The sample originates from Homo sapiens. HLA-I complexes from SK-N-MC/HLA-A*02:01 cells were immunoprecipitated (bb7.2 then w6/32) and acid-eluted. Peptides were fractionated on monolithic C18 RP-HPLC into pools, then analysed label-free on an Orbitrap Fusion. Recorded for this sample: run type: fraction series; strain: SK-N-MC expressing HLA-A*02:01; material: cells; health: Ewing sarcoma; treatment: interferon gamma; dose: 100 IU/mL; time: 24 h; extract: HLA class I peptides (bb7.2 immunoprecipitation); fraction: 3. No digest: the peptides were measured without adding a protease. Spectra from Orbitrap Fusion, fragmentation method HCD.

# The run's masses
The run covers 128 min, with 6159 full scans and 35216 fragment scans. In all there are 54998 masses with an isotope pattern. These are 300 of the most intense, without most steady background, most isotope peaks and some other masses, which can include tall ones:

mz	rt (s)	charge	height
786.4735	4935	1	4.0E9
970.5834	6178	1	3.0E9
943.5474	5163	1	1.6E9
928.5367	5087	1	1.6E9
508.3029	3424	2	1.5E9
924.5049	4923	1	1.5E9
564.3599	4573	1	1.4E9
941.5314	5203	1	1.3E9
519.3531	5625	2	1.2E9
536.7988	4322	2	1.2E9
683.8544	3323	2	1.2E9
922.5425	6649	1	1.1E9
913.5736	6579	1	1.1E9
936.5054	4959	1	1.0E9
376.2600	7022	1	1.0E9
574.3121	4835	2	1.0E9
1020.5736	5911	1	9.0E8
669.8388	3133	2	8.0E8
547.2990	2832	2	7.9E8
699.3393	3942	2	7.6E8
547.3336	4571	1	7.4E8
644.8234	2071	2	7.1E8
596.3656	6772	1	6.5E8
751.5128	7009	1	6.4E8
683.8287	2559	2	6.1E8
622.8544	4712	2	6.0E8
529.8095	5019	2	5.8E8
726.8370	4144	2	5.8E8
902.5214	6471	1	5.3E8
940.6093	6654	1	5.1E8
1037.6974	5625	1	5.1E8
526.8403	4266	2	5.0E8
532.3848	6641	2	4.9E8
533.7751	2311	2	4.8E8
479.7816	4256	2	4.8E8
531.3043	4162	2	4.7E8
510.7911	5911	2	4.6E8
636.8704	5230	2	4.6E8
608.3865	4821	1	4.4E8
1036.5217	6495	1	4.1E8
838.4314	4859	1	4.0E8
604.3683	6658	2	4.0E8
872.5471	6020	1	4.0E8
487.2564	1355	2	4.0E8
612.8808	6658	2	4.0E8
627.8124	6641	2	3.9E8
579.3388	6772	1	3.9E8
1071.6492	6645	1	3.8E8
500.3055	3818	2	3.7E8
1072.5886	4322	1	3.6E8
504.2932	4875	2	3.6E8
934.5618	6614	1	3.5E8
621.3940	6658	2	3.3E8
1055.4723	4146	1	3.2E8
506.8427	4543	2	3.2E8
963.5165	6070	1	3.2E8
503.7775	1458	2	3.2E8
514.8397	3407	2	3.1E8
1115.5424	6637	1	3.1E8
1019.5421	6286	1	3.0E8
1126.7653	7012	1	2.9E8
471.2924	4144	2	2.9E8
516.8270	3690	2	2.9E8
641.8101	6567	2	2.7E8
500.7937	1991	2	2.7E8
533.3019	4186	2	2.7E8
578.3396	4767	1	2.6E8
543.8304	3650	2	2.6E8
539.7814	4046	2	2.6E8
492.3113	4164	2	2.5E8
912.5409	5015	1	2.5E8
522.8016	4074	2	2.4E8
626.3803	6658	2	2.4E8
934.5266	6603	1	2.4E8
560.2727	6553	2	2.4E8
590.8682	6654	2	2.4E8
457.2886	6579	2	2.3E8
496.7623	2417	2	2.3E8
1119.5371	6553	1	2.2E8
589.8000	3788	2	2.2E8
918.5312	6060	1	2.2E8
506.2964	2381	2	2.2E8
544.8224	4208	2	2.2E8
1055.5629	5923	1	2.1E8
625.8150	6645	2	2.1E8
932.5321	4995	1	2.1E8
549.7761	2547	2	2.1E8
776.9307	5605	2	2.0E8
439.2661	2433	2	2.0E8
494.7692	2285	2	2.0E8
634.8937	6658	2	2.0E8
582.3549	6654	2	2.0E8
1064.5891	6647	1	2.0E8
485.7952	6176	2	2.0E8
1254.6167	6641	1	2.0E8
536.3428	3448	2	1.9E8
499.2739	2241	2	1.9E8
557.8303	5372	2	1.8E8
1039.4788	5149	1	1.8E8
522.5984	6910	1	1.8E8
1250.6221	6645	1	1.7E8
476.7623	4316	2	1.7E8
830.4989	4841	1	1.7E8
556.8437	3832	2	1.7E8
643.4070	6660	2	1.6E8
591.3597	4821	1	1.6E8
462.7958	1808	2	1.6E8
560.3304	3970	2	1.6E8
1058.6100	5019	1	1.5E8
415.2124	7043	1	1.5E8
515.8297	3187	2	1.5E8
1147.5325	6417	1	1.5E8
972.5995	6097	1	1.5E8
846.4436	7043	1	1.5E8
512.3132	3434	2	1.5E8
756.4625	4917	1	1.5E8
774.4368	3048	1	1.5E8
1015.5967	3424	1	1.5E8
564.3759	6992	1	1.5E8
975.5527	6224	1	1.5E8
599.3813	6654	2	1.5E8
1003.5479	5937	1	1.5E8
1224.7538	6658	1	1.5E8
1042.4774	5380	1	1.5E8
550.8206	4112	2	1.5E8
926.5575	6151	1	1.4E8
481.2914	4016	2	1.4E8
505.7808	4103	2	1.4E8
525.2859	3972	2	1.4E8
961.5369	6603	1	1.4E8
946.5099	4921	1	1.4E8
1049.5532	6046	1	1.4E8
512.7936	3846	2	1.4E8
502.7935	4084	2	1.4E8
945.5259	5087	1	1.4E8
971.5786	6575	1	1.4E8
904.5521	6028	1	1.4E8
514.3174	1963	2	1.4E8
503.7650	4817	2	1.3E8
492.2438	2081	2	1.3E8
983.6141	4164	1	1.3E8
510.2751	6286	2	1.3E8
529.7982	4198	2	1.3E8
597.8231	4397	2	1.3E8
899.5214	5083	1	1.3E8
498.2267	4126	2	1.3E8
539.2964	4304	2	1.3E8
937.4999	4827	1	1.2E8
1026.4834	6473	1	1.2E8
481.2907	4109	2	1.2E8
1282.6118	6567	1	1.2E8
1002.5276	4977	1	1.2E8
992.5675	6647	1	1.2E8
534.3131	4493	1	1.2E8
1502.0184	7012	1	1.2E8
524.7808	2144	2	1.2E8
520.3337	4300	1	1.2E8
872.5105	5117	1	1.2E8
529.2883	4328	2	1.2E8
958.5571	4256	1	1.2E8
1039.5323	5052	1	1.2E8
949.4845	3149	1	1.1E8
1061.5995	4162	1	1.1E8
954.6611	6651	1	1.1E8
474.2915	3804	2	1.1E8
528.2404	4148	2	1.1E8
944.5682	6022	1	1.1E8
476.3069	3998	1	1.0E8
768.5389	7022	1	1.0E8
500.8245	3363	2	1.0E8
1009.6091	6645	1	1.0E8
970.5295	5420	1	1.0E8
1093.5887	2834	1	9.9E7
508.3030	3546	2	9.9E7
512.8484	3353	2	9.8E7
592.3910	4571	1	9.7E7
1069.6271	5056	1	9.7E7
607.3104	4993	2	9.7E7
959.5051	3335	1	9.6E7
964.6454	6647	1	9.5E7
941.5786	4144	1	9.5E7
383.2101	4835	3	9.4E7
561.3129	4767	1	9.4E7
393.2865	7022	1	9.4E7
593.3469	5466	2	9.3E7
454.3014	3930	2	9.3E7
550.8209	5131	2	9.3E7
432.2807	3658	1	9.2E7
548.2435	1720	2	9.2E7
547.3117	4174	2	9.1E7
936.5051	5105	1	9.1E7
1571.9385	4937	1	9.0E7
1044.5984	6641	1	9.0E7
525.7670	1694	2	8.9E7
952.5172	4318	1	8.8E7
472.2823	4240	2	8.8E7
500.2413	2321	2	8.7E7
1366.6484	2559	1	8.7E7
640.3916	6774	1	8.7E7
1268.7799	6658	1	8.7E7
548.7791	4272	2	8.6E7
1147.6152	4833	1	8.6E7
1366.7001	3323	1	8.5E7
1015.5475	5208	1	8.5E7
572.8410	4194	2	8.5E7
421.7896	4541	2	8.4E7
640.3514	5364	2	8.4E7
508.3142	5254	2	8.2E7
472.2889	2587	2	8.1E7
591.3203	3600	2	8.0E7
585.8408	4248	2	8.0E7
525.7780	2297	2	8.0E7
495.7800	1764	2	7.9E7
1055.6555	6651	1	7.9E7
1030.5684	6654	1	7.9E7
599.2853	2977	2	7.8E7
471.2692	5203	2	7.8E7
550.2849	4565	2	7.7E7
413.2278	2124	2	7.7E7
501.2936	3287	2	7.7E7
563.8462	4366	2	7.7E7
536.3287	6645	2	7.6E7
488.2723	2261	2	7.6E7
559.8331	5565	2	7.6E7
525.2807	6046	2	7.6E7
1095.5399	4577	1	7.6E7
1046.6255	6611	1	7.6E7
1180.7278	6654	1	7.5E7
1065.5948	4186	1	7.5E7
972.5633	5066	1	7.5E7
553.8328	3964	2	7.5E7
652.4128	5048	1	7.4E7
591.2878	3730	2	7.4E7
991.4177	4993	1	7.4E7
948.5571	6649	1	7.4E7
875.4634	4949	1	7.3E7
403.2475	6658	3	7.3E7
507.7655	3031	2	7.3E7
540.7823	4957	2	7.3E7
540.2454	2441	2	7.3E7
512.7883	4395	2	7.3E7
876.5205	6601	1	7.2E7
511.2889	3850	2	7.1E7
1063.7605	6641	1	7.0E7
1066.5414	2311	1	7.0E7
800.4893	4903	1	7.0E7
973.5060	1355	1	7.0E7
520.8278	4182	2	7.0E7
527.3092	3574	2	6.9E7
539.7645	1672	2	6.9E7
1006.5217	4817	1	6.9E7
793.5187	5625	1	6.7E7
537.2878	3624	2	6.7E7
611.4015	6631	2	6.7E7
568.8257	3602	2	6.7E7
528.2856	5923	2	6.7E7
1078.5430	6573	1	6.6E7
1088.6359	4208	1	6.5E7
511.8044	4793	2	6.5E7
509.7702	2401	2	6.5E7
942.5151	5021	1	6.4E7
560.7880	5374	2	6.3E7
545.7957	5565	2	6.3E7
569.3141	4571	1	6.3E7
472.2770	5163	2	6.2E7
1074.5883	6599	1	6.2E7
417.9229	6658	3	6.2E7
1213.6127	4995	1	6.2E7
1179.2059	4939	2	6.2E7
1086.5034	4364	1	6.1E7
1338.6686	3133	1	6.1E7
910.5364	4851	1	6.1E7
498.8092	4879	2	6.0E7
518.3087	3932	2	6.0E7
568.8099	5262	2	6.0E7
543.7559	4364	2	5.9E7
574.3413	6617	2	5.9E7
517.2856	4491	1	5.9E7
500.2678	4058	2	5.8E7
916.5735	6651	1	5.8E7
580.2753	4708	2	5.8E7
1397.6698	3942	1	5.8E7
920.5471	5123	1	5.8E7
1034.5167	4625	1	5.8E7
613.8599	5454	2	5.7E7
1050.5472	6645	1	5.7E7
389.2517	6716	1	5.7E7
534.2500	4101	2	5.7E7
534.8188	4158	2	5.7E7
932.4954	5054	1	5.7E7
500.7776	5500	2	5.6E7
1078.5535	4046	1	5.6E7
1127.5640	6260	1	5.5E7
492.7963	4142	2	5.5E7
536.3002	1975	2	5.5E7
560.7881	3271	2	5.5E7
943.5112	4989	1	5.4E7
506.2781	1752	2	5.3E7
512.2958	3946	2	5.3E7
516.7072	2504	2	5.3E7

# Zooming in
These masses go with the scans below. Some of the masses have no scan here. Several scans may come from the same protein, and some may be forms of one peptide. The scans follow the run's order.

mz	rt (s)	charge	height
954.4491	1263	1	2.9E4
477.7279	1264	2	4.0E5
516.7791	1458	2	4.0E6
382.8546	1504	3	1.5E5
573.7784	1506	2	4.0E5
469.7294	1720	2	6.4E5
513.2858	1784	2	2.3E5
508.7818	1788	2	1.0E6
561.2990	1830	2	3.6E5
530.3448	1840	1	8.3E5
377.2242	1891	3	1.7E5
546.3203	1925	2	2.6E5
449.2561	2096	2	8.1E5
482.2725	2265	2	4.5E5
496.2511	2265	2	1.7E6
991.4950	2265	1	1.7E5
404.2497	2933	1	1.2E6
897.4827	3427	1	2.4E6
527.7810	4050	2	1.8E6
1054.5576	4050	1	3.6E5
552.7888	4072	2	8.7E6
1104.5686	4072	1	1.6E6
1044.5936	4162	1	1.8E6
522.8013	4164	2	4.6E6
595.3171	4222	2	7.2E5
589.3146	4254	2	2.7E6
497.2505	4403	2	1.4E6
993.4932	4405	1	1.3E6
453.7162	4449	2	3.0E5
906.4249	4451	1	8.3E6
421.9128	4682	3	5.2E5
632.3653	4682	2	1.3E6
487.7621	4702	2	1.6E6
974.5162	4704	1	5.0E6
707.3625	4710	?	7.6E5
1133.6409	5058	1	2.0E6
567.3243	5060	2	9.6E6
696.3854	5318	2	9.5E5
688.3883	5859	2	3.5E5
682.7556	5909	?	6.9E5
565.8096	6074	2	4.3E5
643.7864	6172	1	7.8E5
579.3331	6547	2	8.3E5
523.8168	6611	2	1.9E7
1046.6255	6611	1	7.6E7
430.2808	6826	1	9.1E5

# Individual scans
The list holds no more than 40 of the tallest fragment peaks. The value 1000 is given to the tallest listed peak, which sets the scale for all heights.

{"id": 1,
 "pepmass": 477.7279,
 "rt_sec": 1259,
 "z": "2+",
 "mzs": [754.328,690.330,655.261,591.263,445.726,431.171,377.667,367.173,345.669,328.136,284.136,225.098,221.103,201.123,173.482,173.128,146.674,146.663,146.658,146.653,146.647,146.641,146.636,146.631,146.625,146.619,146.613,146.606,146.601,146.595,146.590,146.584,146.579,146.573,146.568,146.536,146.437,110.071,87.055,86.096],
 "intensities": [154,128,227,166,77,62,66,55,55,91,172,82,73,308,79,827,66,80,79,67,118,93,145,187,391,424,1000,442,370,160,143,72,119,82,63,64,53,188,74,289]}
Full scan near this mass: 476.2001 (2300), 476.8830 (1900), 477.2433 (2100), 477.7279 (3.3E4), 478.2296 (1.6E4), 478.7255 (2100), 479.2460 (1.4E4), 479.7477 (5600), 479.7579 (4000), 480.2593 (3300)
Proposed sequence: SLVSHM[+15.9949]HGA, 0.98
Peak assignments: imm L/I 86.096, imm H 110.071, a2 173.128, b2 201.123, y3 284.136, y6^2+ 328.136, y7-CH4SO^2+ 345.669, y4-CH4SO 367.173, y7^2+ 377.667, y4 431.171, parent-CH4SO^2+ 445.726, y6-CH4SO 591.263, y6 655.261, y7-CH4SO 690.330, y7 754.328

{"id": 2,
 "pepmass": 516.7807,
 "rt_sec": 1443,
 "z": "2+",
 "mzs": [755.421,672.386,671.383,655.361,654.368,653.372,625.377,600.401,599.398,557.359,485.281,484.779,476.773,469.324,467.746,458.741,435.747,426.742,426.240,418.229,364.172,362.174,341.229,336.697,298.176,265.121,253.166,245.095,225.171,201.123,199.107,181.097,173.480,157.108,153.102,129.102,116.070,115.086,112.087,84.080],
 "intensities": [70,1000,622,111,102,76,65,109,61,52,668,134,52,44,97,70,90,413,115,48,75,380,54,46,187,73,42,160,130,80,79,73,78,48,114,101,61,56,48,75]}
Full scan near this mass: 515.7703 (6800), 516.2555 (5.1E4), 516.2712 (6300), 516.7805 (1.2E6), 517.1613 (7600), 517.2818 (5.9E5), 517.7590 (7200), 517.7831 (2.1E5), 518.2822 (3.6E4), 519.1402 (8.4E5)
Proposed sequence: RLAKSDPM[+15.9949]V, 0.99
Peak assignments: imm K-NH3 84.080, imm R-NH3 112.087, y2-CH4SO 201.123, b2-NH3 253.166, y2 265.121, y3-CH4SO 298.176, b3 341.229, y3 362.174, b4 469.324, parent-CH4SO^2+ 484.779, b6-H2O 653.372, b6 671.383

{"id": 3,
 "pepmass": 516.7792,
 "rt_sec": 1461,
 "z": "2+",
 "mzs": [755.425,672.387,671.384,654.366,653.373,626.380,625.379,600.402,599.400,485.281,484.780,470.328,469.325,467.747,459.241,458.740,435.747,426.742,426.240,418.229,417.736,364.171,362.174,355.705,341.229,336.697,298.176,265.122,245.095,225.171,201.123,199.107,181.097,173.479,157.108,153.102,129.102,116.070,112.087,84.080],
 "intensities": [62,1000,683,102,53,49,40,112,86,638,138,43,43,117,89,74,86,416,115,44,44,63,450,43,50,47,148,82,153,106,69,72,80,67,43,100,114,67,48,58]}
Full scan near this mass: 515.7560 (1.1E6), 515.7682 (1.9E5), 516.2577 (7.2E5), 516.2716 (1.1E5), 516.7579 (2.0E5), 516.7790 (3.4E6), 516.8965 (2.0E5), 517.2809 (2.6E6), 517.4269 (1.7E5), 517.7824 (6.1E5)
The same precursor as scan 2 and at about the same time. Shared peaks include scan 2's b3, b4, b6, y2 and y3.
Proposed sequence: RLAKSDPM[+15.9949]V, 0.99
Peak assignments: imm K-NH3 84.080, imm R-NH3 112.087, y2-CH4SO 201.123, y2 265.122, y3-CH4SO 298.176, b3 341.229, y3 362.174, b4 469.325, parent-CH4SO^2+ 484.780, b6-H2O 653.373, b6 671.384

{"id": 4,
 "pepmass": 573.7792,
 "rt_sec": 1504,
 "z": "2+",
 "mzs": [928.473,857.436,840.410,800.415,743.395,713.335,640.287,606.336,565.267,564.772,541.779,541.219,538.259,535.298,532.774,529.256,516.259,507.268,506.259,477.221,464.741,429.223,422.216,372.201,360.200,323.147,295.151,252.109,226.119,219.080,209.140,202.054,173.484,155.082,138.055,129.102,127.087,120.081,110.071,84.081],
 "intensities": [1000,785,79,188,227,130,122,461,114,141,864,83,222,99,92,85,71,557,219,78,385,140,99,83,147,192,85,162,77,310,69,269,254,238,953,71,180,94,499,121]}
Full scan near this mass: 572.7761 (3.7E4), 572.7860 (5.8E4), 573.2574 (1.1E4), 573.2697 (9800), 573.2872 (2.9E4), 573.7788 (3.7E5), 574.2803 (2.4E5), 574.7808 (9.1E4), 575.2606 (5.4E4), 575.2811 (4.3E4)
Proposed sequence: AM[+15.9949]AGGHVFRNA, 0.99
Peak assignments: imm H 110.071, imm F 120.081, b2-CH4SO 155.082, b2 219.080, b3-CH4SO 226.119, GGH internal 252.109, AGGH internal 323.147, y3 360.200, y6^2+ 372.201, y8^2+ 429.223, y9^2+ 464.741, b6-CH4SO 477.221, y10-CH4SO^2+ 506.259, y4 507.268, b10^2+ 529.256, y10^2+ 538.259, b6 541.219, parent-CH4SO^2+ 541.779, parent-H2O^2+ 564.772, parent-NH3^2+ 565.267, y5 606.336, b7 640.287, y6 743.395, y7 800.415, y8-NH3 840.410, y8 857.436, y9 928.473

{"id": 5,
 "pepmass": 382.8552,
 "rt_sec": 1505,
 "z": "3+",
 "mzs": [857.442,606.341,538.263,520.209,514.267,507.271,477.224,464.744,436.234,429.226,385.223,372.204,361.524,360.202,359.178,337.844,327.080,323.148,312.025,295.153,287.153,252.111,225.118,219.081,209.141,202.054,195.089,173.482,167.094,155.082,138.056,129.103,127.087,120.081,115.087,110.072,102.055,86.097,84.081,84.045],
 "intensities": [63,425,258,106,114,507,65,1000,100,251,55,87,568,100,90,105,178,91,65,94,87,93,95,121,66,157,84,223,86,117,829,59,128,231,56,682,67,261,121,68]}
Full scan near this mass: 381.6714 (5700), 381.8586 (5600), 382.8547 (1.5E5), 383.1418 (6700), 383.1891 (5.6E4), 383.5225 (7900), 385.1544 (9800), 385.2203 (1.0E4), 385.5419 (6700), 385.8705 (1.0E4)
Same neutral mass as scan 4, in a different charge state and at about the same time. Recurring here: that scan's y3, y4, y5, y6^2+, y8, y8^2+, y9^2+ and y10^2+.
Proposed sequence: AM[+15.9949]AGGHVFRNA, 0.99
Peak assignments: imm H 110.072, imm F 120.081, b2-CH4SO 155.082, GH-CO internal 167.094, GH internal 195.089, b2 219.081, GGH internal 252.111, AGGH internal 323.148, y10^3+ 359.178, y3 360.202, parent-CH4SO^3+ 361.524, y6^2+ 372.204, y8^2+ 429.226, y9^2+ 464.744, b6-CH4SO 477.224, y4 507.271, y10^2+ 538.263, y5 606.341, y8 857.442

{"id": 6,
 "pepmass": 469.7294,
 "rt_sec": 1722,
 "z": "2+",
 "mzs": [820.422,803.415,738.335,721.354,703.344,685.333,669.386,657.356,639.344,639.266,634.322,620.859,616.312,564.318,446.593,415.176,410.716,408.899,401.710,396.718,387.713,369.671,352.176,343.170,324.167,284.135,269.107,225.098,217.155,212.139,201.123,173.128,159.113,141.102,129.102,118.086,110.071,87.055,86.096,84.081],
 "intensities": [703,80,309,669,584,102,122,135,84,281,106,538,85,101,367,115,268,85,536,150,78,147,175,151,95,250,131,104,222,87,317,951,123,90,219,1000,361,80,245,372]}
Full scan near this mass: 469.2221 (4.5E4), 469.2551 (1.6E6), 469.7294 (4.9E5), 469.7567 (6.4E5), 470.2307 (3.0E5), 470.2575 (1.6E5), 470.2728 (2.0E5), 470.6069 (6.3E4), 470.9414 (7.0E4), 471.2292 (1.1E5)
Against scan 1, this peptide measures about 16.00 Da lighter. Recurring here: scan 1's b2 and y3. Moved by the same mass, divided by the ion's charge: that scan's y4 to 415.176, y6 to 639.266, y7 to 738.335, y7^2+ to 369.671.
Proposed sequence: SLVSHMHGA, 0.99
Peak assignments: imm L/I 86.096, imm H 110.071, a2 173.128, b2 201.123, y3 284.135, VSH internal 324.167, y7^2+ 369.671, y4 415.176, y6 639.266, y7 738.335

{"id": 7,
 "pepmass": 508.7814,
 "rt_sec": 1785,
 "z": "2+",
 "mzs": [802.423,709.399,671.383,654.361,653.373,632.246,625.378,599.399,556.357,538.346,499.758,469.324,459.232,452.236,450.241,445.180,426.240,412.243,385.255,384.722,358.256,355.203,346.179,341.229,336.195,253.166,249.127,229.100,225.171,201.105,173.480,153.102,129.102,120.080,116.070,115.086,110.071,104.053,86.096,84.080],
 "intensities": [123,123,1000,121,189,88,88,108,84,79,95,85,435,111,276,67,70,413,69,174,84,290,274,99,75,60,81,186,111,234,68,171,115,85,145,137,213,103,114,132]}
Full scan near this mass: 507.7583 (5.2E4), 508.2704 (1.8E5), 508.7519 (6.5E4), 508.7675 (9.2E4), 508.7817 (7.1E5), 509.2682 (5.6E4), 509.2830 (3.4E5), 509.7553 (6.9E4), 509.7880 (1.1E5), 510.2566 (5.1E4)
Compared with scan 3, the neutral mass is about 16.00 Da lighter. Recurring here: scan 3's b3, b4 and b6. Shifted by that mass: that scan's y2 to 249.127, y3 to 346.179.
Proposed sequence: RLAKSDPMV, 0.99
Peak assignments: imm K-NH3 84.080, imm L/I 86.096, imm M 104.053, PM-CO internal 201.105, PM internal 229.100, y2 249.127, b2-NH3 253.166, b6^2+ 336.195, b3 341.229, y3 346.179, b7^2+ 384.722, b8^2+ 450.241, b4 469.324, b5-H2O 538.346, b5 556.357, b6-H2O 653.373, b6-NH3 654.361, b6 671.383

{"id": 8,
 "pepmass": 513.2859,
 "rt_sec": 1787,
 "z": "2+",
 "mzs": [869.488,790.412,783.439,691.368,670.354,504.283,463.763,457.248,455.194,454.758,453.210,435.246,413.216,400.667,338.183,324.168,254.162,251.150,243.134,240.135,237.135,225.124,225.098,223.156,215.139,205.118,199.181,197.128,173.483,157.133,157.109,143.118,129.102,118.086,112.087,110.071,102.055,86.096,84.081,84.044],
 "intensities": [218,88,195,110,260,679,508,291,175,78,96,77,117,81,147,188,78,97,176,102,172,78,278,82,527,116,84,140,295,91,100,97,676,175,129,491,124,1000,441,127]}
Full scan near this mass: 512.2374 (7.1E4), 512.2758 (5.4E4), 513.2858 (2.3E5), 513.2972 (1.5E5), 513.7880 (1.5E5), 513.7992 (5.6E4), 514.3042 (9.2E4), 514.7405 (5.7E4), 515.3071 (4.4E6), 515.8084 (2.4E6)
Proposed sequence: ELISHVEKA, 0.40 / TLDNILSHI, 0.10
The evidence is split between these peptides.
Peak assignments for the first candidate: imm E-H2O 84.044, imm K-NH3 84.081, imm L/I 86.096, a1 102.055, imm H 110.071, a2 215.139, SH internal 225.098, b2-H2O 225.124, HV internal 237.135, b2 243.134, SHV internal 324.168, ISH internal 338.183, SHVE internal 453.210, parent-H2O^2+ 504.283, y6 670.354, y7 783.439, b7-H2O 790.412

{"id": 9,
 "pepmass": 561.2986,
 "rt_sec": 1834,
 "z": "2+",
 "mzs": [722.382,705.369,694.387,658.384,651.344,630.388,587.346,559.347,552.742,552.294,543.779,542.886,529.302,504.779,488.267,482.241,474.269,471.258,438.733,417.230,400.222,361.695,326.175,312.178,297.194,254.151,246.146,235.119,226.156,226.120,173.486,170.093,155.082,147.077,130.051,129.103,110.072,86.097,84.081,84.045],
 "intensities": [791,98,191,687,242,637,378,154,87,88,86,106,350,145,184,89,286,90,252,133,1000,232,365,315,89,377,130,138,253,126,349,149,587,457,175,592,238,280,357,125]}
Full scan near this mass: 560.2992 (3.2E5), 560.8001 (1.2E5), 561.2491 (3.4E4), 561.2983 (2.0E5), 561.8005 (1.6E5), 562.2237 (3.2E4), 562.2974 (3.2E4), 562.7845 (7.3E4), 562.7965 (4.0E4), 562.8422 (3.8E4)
Proposed sequence: RM[+15.9949]LPHAPGVQ, 0.99
Peak assignments: imm Q-NH3 84.045, imm L/I 86.097, imm H 110.072, y1-NH3 130.051, y1 147.077, PG internal 155.082, APG internal 226.120, PH internal 235.119, y2 246.146, PGV internal 254.151, b5^2+ 326.175, b6^2+ 361.695, y4 400.222, b3 417.230, b8^2+ 438.733, y5 471.258, b9^2+ 488.267, parent-CH4SO^2+ 529.302, parent-H2O^2+ 552.294, b5-CH4SO 587.346, b5 651.344, b6-CH4SO 658.384, a6 694.387, y7 705.369, b6 722.382

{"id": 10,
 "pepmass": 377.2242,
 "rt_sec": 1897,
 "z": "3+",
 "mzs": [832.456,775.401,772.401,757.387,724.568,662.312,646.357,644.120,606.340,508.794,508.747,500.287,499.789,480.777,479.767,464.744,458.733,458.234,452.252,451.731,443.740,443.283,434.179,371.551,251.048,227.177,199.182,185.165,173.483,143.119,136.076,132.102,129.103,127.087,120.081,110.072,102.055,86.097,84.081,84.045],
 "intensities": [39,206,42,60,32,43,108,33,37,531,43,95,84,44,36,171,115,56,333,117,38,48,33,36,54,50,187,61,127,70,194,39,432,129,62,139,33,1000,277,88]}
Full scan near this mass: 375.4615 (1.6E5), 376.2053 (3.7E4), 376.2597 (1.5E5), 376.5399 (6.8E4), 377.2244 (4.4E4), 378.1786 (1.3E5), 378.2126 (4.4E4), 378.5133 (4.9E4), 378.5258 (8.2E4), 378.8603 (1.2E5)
Proposed sequence: unknown

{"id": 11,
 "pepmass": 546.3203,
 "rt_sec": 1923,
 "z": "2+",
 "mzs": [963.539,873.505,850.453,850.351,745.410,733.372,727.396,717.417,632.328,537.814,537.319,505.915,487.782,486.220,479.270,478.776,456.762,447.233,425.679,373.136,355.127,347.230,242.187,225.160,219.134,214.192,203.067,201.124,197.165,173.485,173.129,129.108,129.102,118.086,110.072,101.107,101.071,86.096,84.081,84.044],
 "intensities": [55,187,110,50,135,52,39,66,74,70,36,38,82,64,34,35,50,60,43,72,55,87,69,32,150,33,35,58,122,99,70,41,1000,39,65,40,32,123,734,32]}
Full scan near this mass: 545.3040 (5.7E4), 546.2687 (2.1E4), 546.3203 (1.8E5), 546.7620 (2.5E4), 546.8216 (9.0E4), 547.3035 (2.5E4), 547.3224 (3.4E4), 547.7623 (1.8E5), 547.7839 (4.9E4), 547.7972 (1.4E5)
Proposed sequence: KISDSTLKTV, 0.99
Peak assignments: imm K-NH3 84.081, imm L/I 86.096, a1 101.107, y1 118.086, y2-H2O 201.124, a2 214.192, y2 219.134, b2-NH3 225.160, b2 242.187, y3 347.230, b9-H2O^2+ 478.776, b9-NH3^2+ 479.270, b9^2+ 487.782, parent-H2O^2+ 537.319, b6 632.328, a7 717.417, b7-H2O 727.396, b7 745.410, y8 850.453, b8 873.505, y9 963.539

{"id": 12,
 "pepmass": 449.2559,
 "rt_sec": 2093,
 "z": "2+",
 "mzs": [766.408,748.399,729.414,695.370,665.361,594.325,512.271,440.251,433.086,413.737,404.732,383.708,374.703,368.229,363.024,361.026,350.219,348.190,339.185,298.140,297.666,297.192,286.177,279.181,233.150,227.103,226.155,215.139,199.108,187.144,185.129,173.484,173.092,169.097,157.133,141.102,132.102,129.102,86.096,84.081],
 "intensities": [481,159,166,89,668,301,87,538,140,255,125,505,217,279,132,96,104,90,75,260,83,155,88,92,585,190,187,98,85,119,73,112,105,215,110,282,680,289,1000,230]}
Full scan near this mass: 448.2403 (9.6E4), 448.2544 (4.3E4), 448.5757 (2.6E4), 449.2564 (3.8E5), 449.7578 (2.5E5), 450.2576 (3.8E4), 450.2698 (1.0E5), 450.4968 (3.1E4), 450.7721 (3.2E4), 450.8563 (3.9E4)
Proposed sequence: APKAPEATL, 0.99
Peak assignments: imm K-NH3 84.081, imm L/I 86.096, y1 132.102, a2 141.102, b2 169.097, AT internal 173.092, PE-CO internal 199.108, y2-H2O 215.139, PK internal 226.155, PE internal 227.103, y2 233.150, b3-H2O 279.181, y3-H2O 286.177, b3 297.192, b6^2+ 297.666, APE internal 298.140, b4-H2O 350.219, b4 368.229, b8-H2O^2+ 374.703, b8^2+ 383.708, y8-H2O^2+ 404.732, y8^2+ 413.737, parent-H2O^2+ 440.251, y5-H2O 512.271, b6 594.325, b7 665.361, y7 729.414, b8-H2O 748.399, b8 766.408

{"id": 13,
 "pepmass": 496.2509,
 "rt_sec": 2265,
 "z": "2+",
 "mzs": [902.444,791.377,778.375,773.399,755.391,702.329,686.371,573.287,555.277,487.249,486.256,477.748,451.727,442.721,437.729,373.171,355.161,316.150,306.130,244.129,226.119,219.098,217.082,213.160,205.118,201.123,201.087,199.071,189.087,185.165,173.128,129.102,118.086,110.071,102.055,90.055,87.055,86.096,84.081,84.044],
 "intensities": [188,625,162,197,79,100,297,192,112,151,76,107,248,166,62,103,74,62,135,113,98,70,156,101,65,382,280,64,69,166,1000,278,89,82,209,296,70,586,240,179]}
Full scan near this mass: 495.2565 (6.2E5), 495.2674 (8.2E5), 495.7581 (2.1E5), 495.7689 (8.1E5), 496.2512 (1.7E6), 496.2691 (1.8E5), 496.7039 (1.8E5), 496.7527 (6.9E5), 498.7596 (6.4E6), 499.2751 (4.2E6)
Proposed sequence: SLDKEISEA, 0.95
Peak assignments: imm E-H2O 84.044, imm K-NH3 84.081, imm L/I 86.096, y1 90.055, imm E 102.055, a2 173.128, SE-CO internal 189.087, SE-H2O internal 199.071, y2-H2O 201.087, b2 201.123, SE internal 217.082, y2 219.098, DK internal 244.129, y3 306.130, b3 316.150, DKE-H2O internal 355.161, DKE internal 373.171, b8-H2O^2+ 442.721, b8^2+ 451.727, LDKE internal 486.256, parent-H2O^2+ 487.249, b5-H2O 555.277, b5 573.287, b6 686.371, b7-H2O 755.391, b7 773.399, y7 791.377, b8 902.444

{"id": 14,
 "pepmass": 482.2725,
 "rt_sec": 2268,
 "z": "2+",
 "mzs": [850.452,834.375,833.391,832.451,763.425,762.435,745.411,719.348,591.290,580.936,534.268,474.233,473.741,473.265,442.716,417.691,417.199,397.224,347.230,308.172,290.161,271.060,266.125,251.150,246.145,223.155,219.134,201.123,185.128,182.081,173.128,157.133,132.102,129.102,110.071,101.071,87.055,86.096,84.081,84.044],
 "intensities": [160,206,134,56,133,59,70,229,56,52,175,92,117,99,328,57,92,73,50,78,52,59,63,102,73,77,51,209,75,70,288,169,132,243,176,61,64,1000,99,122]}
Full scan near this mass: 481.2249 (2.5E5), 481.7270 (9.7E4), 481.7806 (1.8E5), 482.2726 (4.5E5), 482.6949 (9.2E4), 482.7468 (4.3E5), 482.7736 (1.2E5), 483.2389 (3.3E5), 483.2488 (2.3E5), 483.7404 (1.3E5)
Against scan 11, the neutral mass is about 128.10 Da lighter. Shared peaks include that scan's y2, y3 and y8. Shifted by that mass: that scan's b8 to 745.411 (b7 here).
Proposed sequence: ISDSTLKTV, 0.99
Peak assignments: imm K-NH3 84.081, imm L/I 86.096, a2 173.128, b2 201.123, y2 219.134, y3 347.230, DSTL internal 417.199, parent-H2O^2+ 473.265, b7 745.411, y7 763.425, y8-H2O 832.451, y8 850.452

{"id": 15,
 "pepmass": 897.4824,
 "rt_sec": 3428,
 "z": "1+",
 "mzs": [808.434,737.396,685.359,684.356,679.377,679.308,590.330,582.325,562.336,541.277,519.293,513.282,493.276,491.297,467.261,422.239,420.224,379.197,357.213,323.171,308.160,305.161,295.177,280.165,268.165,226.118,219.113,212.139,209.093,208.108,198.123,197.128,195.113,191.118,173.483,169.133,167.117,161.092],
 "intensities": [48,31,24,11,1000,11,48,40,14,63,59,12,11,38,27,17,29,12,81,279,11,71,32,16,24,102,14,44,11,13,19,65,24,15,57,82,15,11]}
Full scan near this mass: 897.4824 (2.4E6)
Proposed sequence: FAPPQPVAA, 0.99
Peak assignments: y2 161.092, PP-CO internal 167.117, PV-CO internal 169.133, a2 191.118, PP internal 195.113, PV internal 197.128, PQ-CO internal 198.123, b2 219.113, PQ internal 226.118, PVA internal 268.165, PPQ internal 323.171, y4 357.213, PPQP internal 420.224, PQPV internal 422.239, PQPVA internal 493.276, a5 513.282, PPQPV internal 519.293, b5 541.277, y6 582.325, PPQPVA internal 590.330, y7 679.377, b7 737.396, b8 808.434

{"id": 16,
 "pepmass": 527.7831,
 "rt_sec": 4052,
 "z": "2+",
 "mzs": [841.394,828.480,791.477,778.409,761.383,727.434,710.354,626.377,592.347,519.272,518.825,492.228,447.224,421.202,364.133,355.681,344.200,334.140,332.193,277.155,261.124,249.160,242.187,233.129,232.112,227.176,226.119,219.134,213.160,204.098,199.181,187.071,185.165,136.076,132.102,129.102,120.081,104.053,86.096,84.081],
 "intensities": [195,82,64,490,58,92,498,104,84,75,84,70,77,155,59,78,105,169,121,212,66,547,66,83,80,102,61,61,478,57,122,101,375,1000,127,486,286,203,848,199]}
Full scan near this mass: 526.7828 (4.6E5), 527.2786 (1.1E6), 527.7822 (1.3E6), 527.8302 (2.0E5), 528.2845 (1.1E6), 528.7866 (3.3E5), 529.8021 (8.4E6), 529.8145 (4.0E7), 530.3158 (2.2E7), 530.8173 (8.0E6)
Proposed sequence: YLGEFLKNA, 0.99
Peak assignments: imm K-NH3 84.081, imm L/I 86.096, imm F 120.081, imm Y 136.076, y2-NH3 187.071, y2 204.098, LK internal 242.187, a2 249.160, b2 277.155, y3 332.193, GEF internal 334.140, LGEF internal 447.224, parent-NH3^2+ 519.272, y5 592.347, y7-NH3 761.383, y7 778.409

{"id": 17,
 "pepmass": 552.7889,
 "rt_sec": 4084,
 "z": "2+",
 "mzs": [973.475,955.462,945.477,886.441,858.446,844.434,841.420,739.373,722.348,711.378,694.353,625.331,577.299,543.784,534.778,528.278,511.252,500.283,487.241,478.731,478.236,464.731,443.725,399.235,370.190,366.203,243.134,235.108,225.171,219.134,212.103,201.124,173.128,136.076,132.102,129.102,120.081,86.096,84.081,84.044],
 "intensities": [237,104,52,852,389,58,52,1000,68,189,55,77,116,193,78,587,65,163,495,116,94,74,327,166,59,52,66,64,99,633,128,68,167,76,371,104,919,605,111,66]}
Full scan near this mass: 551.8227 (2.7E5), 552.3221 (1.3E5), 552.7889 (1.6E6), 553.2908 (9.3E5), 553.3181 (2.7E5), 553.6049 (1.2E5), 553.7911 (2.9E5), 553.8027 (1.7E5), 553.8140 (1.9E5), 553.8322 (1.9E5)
Proposed sequence: RLEEPNFSL, 0.99
Peak assignments: imm E-H2O 84.044, imm L/I 86.096, imm F 120.081, y1 132.102, y2-H2O 201.124, PN internal 212.103, y2 219.134, FS internal 235.108, LE internal 243.134, y3 366.203, b6^2+ 370.190, b3 399.235, b7^2+ 443.725, b8-H2O^2+ 478.236, b8-NH3^2+ 478.731, b8^2+ 487.241, a4 500.283, b4-NH3 511.252, b4 528.278, parent-H2O^2+ 543.784, y5 577.299, b5 625.331, a6 711.378, b6-NH3 722.348, b6 739.373, a7 858.446, b7 886.441, a8 945.477, b8-H2O 955.462, b8 973.475

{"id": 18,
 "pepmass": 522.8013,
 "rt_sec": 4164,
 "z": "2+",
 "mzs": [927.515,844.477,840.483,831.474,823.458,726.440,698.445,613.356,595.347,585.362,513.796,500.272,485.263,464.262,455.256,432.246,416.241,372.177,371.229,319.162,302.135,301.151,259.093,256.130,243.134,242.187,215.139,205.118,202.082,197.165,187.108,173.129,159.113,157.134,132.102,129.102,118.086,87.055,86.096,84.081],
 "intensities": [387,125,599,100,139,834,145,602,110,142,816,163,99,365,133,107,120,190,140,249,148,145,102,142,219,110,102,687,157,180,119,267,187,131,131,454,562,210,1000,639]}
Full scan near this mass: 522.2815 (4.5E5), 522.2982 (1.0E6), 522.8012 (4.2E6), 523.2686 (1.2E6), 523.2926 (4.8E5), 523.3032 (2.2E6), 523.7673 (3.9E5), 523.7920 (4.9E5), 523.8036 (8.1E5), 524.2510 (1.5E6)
Proposed sequence: KLEELLNSV, 0.99
Peak assignments: imm K-NH3 84.081, imm L/I 86.096, imm N 87.055, y1 118.086, y2-H2O 187.108, NS internal 202.082, y2 205.118, LE-CO internal 215.139, b2 242.187, LE internal 243.134, EE internal 259.093, y3-H2O 301.151, y3-NH3 302.135, y3 319.162, b3 371.229, LEE internal 372.177, y4 432.246, b8-H2O^2+ 455.256, b8^2+ 464.262, LEEL internal 485.263, b4 500.272, parent-H2O^2+ 513.796, a5 585.362, b5-H2O 595.347, b5 613.356, a6 698.445, b6 726.440, b7-NH3 823.458, b7 840.483, b8 927.515

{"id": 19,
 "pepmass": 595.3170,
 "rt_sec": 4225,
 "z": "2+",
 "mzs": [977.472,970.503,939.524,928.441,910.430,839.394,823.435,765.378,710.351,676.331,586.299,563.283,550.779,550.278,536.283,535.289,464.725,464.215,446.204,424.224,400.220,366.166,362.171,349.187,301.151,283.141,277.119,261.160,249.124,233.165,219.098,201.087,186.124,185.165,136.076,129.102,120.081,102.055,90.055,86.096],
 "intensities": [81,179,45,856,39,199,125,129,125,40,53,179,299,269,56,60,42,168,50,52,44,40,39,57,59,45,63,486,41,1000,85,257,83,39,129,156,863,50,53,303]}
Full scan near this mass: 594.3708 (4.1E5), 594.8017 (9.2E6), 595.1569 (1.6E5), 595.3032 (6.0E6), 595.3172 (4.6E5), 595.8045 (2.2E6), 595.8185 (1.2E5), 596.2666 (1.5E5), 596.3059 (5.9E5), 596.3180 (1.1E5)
Proposed sequence: VLDDNRLLTM, 0.55
Peak assignments: imm L/I 86.096, a2 185.165, parent-H2O^2+ 586.299, b8 939.524, y8 977.472
Likely co-fragmented peptide: FIYGKDVFEA/2 at m/z 594.80, with y1 90.055, y2 219.098, b2 261.160, y3 366.166, b3 424.224, y7 765.378, b7 823.435, y8 928.441, b8 970.503

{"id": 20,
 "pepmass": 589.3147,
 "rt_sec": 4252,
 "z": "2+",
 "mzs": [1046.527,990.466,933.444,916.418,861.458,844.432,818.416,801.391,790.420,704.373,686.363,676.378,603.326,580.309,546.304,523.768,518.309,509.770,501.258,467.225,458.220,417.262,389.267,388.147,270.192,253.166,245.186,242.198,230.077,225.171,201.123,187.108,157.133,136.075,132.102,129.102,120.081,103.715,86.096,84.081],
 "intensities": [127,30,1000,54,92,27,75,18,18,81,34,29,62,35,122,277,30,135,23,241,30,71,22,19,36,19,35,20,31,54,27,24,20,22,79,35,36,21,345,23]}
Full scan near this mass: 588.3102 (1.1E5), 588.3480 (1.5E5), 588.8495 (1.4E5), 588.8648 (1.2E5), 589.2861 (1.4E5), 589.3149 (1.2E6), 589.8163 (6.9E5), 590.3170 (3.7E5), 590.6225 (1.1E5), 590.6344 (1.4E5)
Proposed sequence: RIFEGTNDIL, 0.99
Peak assignments: imm L/I 86.096, imm F 120.081, y1 132.102, ND internal 230.077, a2 242.198, y2 245.186, b2-NH3 253.166, b2 270.192, GTND internal 388.147, a3 389.267, b3 417.262, b8-H2O^2+ 458.220, b8^2+ 467.225, a4 518.309, b9^2+ 523.768, b4 546.304, parent-H2O^2+ 580.309, b5 603.326, a6 676.378, b6-H2O 686.363, b6 704.373, a7 790.420, b7-NH3 801.391, b7 818.416, b8-NH3 916.418, b8 933.444, b9 1046.527

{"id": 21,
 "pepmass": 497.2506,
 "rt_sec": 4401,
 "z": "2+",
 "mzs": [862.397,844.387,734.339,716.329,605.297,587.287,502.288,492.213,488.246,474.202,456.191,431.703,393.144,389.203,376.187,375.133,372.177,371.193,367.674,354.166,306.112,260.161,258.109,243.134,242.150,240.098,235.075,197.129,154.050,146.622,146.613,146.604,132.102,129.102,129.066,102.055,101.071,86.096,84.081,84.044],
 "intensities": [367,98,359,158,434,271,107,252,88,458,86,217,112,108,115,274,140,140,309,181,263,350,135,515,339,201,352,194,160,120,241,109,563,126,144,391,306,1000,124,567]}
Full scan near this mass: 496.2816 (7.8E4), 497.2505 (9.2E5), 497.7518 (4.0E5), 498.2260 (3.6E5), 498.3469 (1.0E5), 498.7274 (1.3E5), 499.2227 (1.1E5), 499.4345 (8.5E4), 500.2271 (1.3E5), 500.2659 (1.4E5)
Proposed sequence: SM[+15.9949]ASVLEQL, 0.99
Peak assignments: imm E-H2O 84.044, imm L/I 86.096, imm Q 101.071, imm E 102.055, y1 132.102, b2 235.075, EQ-H2O internal 240.098, y2-H2O 242.150, y2-NH3 243.134, EQ internal 258.109, y2 260.161, b3 306.112, y3-H2O 371.193, y3-NH3 372.177, b4-H2O 375.133, y3 389.203, b4 393.144, b5-H2O 474.202, parent-H2O^2+ 488.246, b5 492.213, y4 502.288, b6-H2O 587.287, b6 605.297, b7-H2O 716.329, b7 734.339, b8-H2O 844.387, b8 862.397

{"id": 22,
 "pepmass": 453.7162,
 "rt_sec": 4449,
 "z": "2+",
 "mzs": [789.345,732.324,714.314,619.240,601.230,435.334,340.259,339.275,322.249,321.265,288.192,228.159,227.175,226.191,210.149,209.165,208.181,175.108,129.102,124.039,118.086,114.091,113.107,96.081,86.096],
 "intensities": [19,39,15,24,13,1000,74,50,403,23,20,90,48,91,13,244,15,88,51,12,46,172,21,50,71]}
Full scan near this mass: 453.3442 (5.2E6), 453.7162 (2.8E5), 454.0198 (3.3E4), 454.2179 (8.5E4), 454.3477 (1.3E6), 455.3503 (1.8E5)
Proposed sequence: GM[+15.9949]DEGLLGV, 0.90
Peak assignments: imm L/I 86.096, y1 118.086, y2 175.108, y3 288.192, b6-H2O 601.230, b6 619.240, b7-H2O 714.314, b7 732.324, b8 789.345

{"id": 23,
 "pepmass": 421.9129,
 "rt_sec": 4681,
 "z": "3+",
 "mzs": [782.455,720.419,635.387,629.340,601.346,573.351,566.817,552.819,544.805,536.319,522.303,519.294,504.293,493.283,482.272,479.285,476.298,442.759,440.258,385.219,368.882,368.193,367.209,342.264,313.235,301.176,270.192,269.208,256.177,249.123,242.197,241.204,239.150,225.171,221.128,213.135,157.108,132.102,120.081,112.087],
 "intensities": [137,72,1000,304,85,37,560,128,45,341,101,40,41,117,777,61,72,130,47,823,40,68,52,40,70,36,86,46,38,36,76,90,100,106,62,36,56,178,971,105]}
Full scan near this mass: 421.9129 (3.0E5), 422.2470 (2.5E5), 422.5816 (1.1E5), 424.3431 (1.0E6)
Proposed sequence: RIDPFVRTFL, 0.99
Peak assignments: imm R-NH3 112.087, imm F 120.081, y1 132.102, TF-CO internal 221.128, a2 242.197, TF internal 249.123, VR internal 256.177, b2 270.192, b3-H2O 367.209, b3-NH3 368.193, b3 385.219, y7^2+ 440.258, b7^2+ 442.759, b4 482.272, b8^2+ 493.283, FVRT internal 504.293, y4-NH3 519.294, y4 536.319, b9^2+ 566.817, a5 601.346, b5 629.340, y5 635.387, y6 782.455

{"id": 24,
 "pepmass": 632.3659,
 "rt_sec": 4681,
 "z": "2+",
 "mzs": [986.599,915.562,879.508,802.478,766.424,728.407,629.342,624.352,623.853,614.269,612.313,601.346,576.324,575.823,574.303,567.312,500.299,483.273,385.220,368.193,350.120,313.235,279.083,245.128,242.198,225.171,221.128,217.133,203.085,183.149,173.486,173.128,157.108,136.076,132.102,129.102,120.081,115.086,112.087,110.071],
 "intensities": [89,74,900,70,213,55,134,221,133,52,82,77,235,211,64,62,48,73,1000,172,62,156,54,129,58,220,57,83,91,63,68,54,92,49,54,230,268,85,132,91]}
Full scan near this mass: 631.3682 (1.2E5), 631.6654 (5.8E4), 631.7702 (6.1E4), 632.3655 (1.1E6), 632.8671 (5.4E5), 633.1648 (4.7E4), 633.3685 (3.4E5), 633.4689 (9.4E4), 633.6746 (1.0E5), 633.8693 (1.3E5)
The same neutral mass as scan 23, in a different charge state and at about the same time. Recurring here: scan 23's b3, b5 and y1.
Proposed sequence: RIDPFVRTFL, 0.90
Peak assignments: imm R-NH3 112.087, imm F 120.081, y1 132.102, PF-CO internal 217.133, a2 242.198, PF internal 245.128, b3-NH3 368.193, b3 385.220, PFVR internal 500.299, a5 601.346, b5-NH3 612.313, parent-NH3^2+ 623.853, b5 629.342, b6 728.407, y7 879.508

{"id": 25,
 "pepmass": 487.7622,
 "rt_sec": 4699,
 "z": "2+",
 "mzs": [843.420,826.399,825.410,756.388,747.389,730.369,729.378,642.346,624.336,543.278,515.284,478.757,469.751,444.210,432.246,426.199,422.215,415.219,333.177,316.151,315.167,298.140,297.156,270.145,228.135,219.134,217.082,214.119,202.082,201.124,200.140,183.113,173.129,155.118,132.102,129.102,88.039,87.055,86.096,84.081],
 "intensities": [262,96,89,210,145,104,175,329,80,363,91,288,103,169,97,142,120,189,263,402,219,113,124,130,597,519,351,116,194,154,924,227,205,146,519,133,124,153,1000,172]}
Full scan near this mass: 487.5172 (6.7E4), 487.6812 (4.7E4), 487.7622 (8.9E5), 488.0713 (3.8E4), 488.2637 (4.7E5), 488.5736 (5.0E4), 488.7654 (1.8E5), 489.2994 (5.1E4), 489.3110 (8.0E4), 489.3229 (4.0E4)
Proposed sequence: NLSEVVNSI, 0.99
Peak assignments: imm L/I 86.096, a1 87.055, y1 132.102, a2 200.140, y2-H2O 201.124, NS internal 202.082, VN internal 214.119, SE internal 217.082, y2 219.134, b2 228.135, b3-H2O 297.156, b3-NH3 298.140, b3 315.167, y3-NH3 316.151, y3 333.177, y4-NH3 415.219, b4-H2O 426.199, y4 432.246, b4 444.210, parent-H2O^2+ 478.757, a5 515.284, b5 543.278, b6-H2O 624.336, b6 642.346, y7-H2O 729.378, y7-NH3 730.369, y7 747.389, b7 756.388, b8-H2O 825.410, b8-NH3 826.399, b8 843.420

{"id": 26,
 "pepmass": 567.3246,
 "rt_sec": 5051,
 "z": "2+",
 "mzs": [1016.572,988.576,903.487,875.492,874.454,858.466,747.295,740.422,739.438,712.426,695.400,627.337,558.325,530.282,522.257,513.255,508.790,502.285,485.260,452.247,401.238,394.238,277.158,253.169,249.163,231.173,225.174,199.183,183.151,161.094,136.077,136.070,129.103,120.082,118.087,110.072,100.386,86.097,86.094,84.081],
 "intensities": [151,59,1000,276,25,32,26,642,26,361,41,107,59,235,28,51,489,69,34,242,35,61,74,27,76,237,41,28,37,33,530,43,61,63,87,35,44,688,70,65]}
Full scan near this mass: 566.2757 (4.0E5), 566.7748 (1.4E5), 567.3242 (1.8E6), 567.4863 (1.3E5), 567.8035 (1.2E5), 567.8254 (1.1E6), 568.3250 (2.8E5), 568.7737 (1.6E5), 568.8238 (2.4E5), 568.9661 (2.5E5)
Proposed sequence: RLMEPIYLV, 0.99
Peak assignments: imm L/I 86.097, y1 118.087, imm Y 136.077, y2 231.173, IY-CO internal 249.163, b2-NH3 253.169, IY internal 277.158, y3 394.238, b3 401.238, b7^2+ 452.247, a4 502.285, b8^2+ 508.790, b4-NH3 513.255, b4 530.282, parent-H2O^2+ 558.325, b5 627.337, a6 712.426, b6 740.422, a7 875.492, b7 903.487, a8 988.576, b8 1016.572

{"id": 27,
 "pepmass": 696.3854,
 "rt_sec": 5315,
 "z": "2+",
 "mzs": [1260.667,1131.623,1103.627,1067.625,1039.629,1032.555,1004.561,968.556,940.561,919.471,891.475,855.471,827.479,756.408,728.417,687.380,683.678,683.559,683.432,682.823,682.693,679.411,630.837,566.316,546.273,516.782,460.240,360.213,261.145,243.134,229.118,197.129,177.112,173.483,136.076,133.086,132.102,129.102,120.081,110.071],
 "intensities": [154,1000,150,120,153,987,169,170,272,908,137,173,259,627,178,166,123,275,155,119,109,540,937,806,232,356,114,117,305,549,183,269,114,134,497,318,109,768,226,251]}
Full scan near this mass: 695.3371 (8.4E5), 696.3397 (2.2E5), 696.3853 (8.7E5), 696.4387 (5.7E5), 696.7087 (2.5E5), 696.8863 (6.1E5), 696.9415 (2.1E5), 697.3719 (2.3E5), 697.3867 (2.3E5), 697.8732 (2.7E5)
Proposed sequence: RLM[+15.9949]EPIYLVEI, 0.99
Peak assignments: y1 132.102, imm Y 136.076, VE internal 229.118, y2-H2O 243.134, y2 261.145, y3 360.213, b7^2+ 460.240, b8^2+ 516.782, b4 546.273, b9^2+ 566.316, b10^2+ 630.837, parent-H2O^2+ 687.380, a6 728.417, b6 756.408, b7-CH4SO 855.471, a7 891.475, b7 919.471, b8-CH4SO 968.556, a8 1004.561, b8 1032.555, b9-CH4SO 1067.625, a9 1103.627, b9 1131.623, b10 1260.667

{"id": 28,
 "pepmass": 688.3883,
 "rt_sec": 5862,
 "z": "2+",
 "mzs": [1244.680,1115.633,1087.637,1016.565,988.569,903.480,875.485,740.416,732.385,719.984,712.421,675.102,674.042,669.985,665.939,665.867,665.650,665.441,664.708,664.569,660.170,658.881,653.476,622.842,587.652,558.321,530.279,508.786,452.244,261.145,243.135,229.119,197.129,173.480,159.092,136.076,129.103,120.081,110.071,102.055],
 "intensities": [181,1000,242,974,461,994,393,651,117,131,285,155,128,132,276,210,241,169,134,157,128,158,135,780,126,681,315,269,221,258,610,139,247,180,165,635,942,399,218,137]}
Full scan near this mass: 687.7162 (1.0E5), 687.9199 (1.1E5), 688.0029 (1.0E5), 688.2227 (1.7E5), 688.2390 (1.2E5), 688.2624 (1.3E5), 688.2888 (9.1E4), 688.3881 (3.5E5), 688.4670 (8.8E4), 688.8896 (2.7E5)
Relative to scan 27, this peptide measures about 15.99 Da lighter. Recurring here: scan 27's y2. Moved by the same mass, divided by the ion's charge: scan 27's b4 to 530.279, b6 to 740.416, b7 to 903.480, b7^2+ to 452.244, b8 to 1016.565.
Proposed sequence: RLMEPIYLVEI, 0.99
Peak assignments: imm E 102.055, imm Y 136.076, VE internal 229.119, y2-H2O 243.135, y2 261.145, b7^2+ 452.244, b8^2+ 508.786, b4 530.279, b9^2+ 558.321, b10^2+ 622.842, a6 712.421, b6 740.416, a7 875.485, b7 903.480, a8 988.569, b8 1016.565, a9 1087.637, b9 1115.633, b10 1244.680

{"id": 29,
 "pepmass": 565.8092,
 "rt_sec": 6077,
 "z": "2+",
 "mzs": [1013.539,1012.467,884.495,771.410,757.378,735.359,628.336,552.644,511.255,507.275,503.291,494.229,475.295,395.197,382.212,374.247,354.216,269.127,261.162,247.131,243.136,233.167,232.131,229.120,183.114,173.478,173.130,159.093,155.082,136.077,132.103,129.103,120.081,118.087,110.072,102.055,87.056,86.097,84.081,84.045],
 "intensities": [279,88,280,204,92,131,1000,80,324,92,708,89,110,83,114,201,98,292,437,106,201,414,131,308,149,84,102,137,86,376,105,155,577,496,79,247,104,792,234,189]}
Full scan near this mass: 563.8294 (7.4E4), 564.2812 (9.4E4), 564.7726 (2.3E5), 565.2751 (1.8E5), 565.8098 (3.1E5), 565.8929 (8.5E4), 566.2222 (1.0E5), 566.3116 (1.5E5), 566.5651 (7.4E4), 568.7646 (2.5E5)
Proposed sequence: FLLEPGNLEV, 0.99
Peak assignments: imm E-H2O 84.045, imm L/I 86.097, imm N 87.056, imm E 102.055, y1 118.087, imm F 120.081, PG internal 155.082, y2-H2O 229.120, a2 233.167, LE internal 243.136, y2 247.131, b2 261.162, PGN internal 269.127, b3 374.247, PGNL internal 382.212, a4 475.295, b4 503.291, PGNLE internal 511.255, y6 628.336, y7 757.378, b7 771.410, b8 884.495, b9 1013.539

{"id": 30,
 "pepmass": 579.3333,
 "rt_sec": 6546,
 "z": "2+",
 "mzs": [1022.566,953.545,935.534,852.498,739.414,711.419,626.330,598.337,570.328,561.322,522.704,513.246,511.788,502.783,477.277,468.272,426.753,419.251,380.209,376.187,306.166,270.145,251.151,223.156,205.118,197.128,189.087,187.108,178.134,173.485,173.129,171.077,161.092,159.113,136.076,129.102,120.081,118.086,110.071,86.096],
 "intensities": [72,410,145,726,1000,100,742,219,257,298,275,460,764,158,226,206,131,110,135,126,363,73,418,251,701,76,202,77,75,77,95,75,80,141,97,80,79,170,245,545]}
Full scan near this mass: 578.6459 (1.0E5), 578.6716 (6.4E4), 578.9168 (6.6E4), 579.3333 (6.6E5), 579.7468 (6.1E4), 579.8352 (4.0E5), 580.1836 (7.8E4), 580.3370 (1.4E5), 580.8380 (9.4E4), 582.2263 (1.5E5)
Proposed sequence: HLFDIILTSV, 0.99
Peak assignments: imm L/I 86.096, imm H 110.071, y1 118.086, imm F 120.081, TS-CO internal 161.092, TS-H2O internal 171.077, y2-H2O 187.108, TS internal 189.087, y2 205.118, a2 223.156, b2 251.151, y3 306.166, LFD internal 376.187, b3-H2O 380.209, y4 419.251, b7^2+ 426.753, b8-H2O^2+ 468.272, b8^2+ 477.277, b9-H2O^2+ 511.788, b4 513.246, parent-H2O^2+ 570.328, a5 598.337, b5 626.330, a6 711.419, b6 739.414, b7 852.498, b8-H2O 935.534, b8 953.545, b9-H2O 1022.566

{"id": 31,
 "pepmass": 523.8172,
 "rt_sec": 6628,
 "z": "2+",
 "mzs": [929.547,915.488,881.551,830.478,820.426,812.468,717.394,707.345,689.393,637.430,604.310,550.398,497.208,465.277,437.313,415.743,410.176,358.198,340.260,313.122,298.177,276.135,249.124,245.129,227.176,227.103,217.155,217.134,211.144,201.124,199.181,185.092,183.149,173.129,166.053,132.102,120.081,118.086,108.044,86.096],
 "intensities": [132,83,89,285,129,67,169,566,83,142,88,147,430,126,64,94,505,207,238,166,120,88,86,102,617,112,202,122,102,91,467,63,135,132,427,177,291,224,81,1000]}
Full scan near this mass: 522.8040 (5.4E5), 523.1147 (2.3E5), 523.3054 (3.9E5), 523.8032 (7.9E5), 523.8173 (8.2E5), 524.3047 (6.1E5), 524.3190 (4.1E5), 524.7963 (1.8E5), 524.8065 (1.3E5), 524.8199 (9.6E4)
Proposed sequence: SLFQQILVV, 0.99
Peak assignments: imm L/I 86.096, y1 118.086, imm F 120.081, a2 173.129, b2 201.124, y2 217.155, b5 604.310, b6 717.394, b7-H2O 812.468, b7 830.478, b8 929.547
Likely co-fragmented peptide: LLLPISPFM[+15.9949]/2 at m/z 523.80, with y1 166.053, b2 227.176, y2 313.122, b3 340.260, y3 410.176, b4 437.313, y4 497.208, b5 550.398, b6 637.430, y6 707.345, y7 820.426, b8 881.551

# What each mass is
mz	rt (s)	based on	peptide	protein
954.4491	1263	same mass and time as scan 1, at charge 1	SLVSHM[+15.9949]HGA	DYNC2H1
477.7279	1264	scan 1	SLVSHM[+15.9949]HGA	DYNC2H1
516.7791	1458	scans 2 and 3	RLAKSDPM[+15.9949]V	EEF2
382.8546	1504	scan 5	AM[+15.9949]AGGHVFRNA	HECA
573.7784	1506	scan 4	AM[+15.9949]AGGHVFRNA	HECA
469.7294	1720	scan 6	SLVSHMHGA	DYNC2H1
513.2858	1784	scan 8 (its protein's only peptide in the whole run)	ELISHVEKA (only a guess)	ZNF536, if the peptide is right (rests on one peptide)
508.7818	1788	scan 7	RLAKSDPMV	EEF2
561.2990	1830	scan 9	RM[+15.9949]LPHAPGVQ	HDAC1 (or a close relative)
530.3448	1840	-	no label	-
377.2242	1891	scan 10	no label	-
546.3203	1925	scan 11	KISDSTLKTV	YEATS2
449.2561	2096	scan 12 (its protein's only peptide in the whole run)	APKAPEATL	NR0B1 (rests on one peptide)
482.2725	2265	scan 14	ISDSTLKTV	YEATS2
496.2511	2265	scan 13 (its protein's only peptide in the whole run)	SLDKEISEA	BCL2L13 (rests on one peptide)
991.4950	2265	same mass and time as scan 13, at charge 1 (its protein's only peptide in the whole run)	SLDKEISEA	BCL2L13 (rests on one peptide)
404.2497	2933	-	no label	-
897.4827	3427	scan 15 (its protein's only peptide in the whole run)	FAPPQPVAA	ZFP36 (rests on one peptide)
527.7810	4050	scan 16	YLGEFLKNA	HECA
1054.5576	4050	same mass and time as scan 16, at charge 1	YLGEFLKNA	HECA
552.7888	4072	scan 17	RLEEPNFSL	DYNC2H1
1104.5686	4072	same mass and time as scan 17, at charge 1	RLEEPNFSL	DYNC2H1
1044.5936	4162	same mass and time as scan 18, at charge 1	KLEELLNSV	DYNC2H1
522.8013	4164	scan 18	KLEELLNSV	DYNC2H1
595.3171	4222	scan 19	VLDDNRLLTM (uncertain)	DYNC2H1, if the peptide is right
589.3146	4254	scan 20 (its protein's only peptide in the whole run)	RIFEGTNDIL	ACADVL (rests on one peptide)
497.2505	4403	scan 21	SM[+15.9949]ASVLEQL	CLUH
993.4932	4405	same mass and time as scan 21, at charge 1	SM[+15.9949]ASVLEQL	CLUH
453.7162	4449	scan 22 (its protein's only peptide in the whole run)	GM[+15.9949]DEGLLGV	FKBP9 (rests on one peptide)
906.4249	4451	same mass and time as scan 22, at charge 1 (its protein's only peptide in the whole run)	GM[+15.9949]DEGLLGV	FKBP9 (rests on one peptide)
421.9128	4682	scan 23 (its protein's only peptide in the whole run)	RIDPFVRTFL	DDOST (rests on one peptide)
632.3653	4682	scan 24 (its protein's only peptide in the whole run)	RIDPFVRTFL	DDOST (rests on one peptide)
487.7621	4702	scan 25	NLSEVVNSI	DYNC2H1
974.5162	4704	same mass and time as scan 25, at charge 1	NLSEVVNSI	DYNC2H1
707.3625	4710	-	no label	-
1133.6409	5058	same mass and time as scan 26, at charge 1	RLMEPIYLV	EEF2
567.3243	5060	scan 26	RLMEPIYLV	EEF2
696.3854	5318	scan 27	RLM[+15.9949]EPIYLVEI	EEF2
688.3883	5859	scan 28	RLMEPIYLVEI	EEF2
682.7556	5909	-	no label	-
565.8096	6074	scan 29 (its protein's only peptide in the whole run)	FLLEPGNLEV	NBEAL2 (rests on one peptide)
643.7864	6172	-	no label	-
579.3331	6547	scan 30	HLFDIILTSV	DYNC2H1
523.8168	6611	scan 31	SLFQQILVV	DYNC2H1
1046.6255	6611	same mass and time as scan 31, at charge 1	SLFQQILVV	DYNC2H1
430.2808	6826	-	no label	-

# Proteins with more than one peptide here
- Scans 1, 6, 17, 18, 25, 30 and 31: 6 peptides of Cytoplasmic dynein 2 heavy chain 1 (DYNC2H1, Q8NCM8). These scans cover residues 478-486, 1108-1116, 2546-2555, 2666-2674, 3129-3137 and 3670-3678 of its 4307 residues. Scan 19 may belong here too.
- Scans 2, 3, 7, 26, 27 and 28: 3 peptides of Elongation factor 2 (EEF2, P13639). These scans cover residues 526-534 and 739-749 of its 858 residues.
- Scans 4, 5 and 16: 2 peptides of Headcase protein homolog (HECA, Q9UBI9). These scans cover residues 293-301 and 310-320 of its 543 residues.
- Scans 11 and 14: 2 peptides of YEATS domain-containing protein 2 (YEATS2, Q9ULM3). These scans cover residues 923-932 of its 1422 residues.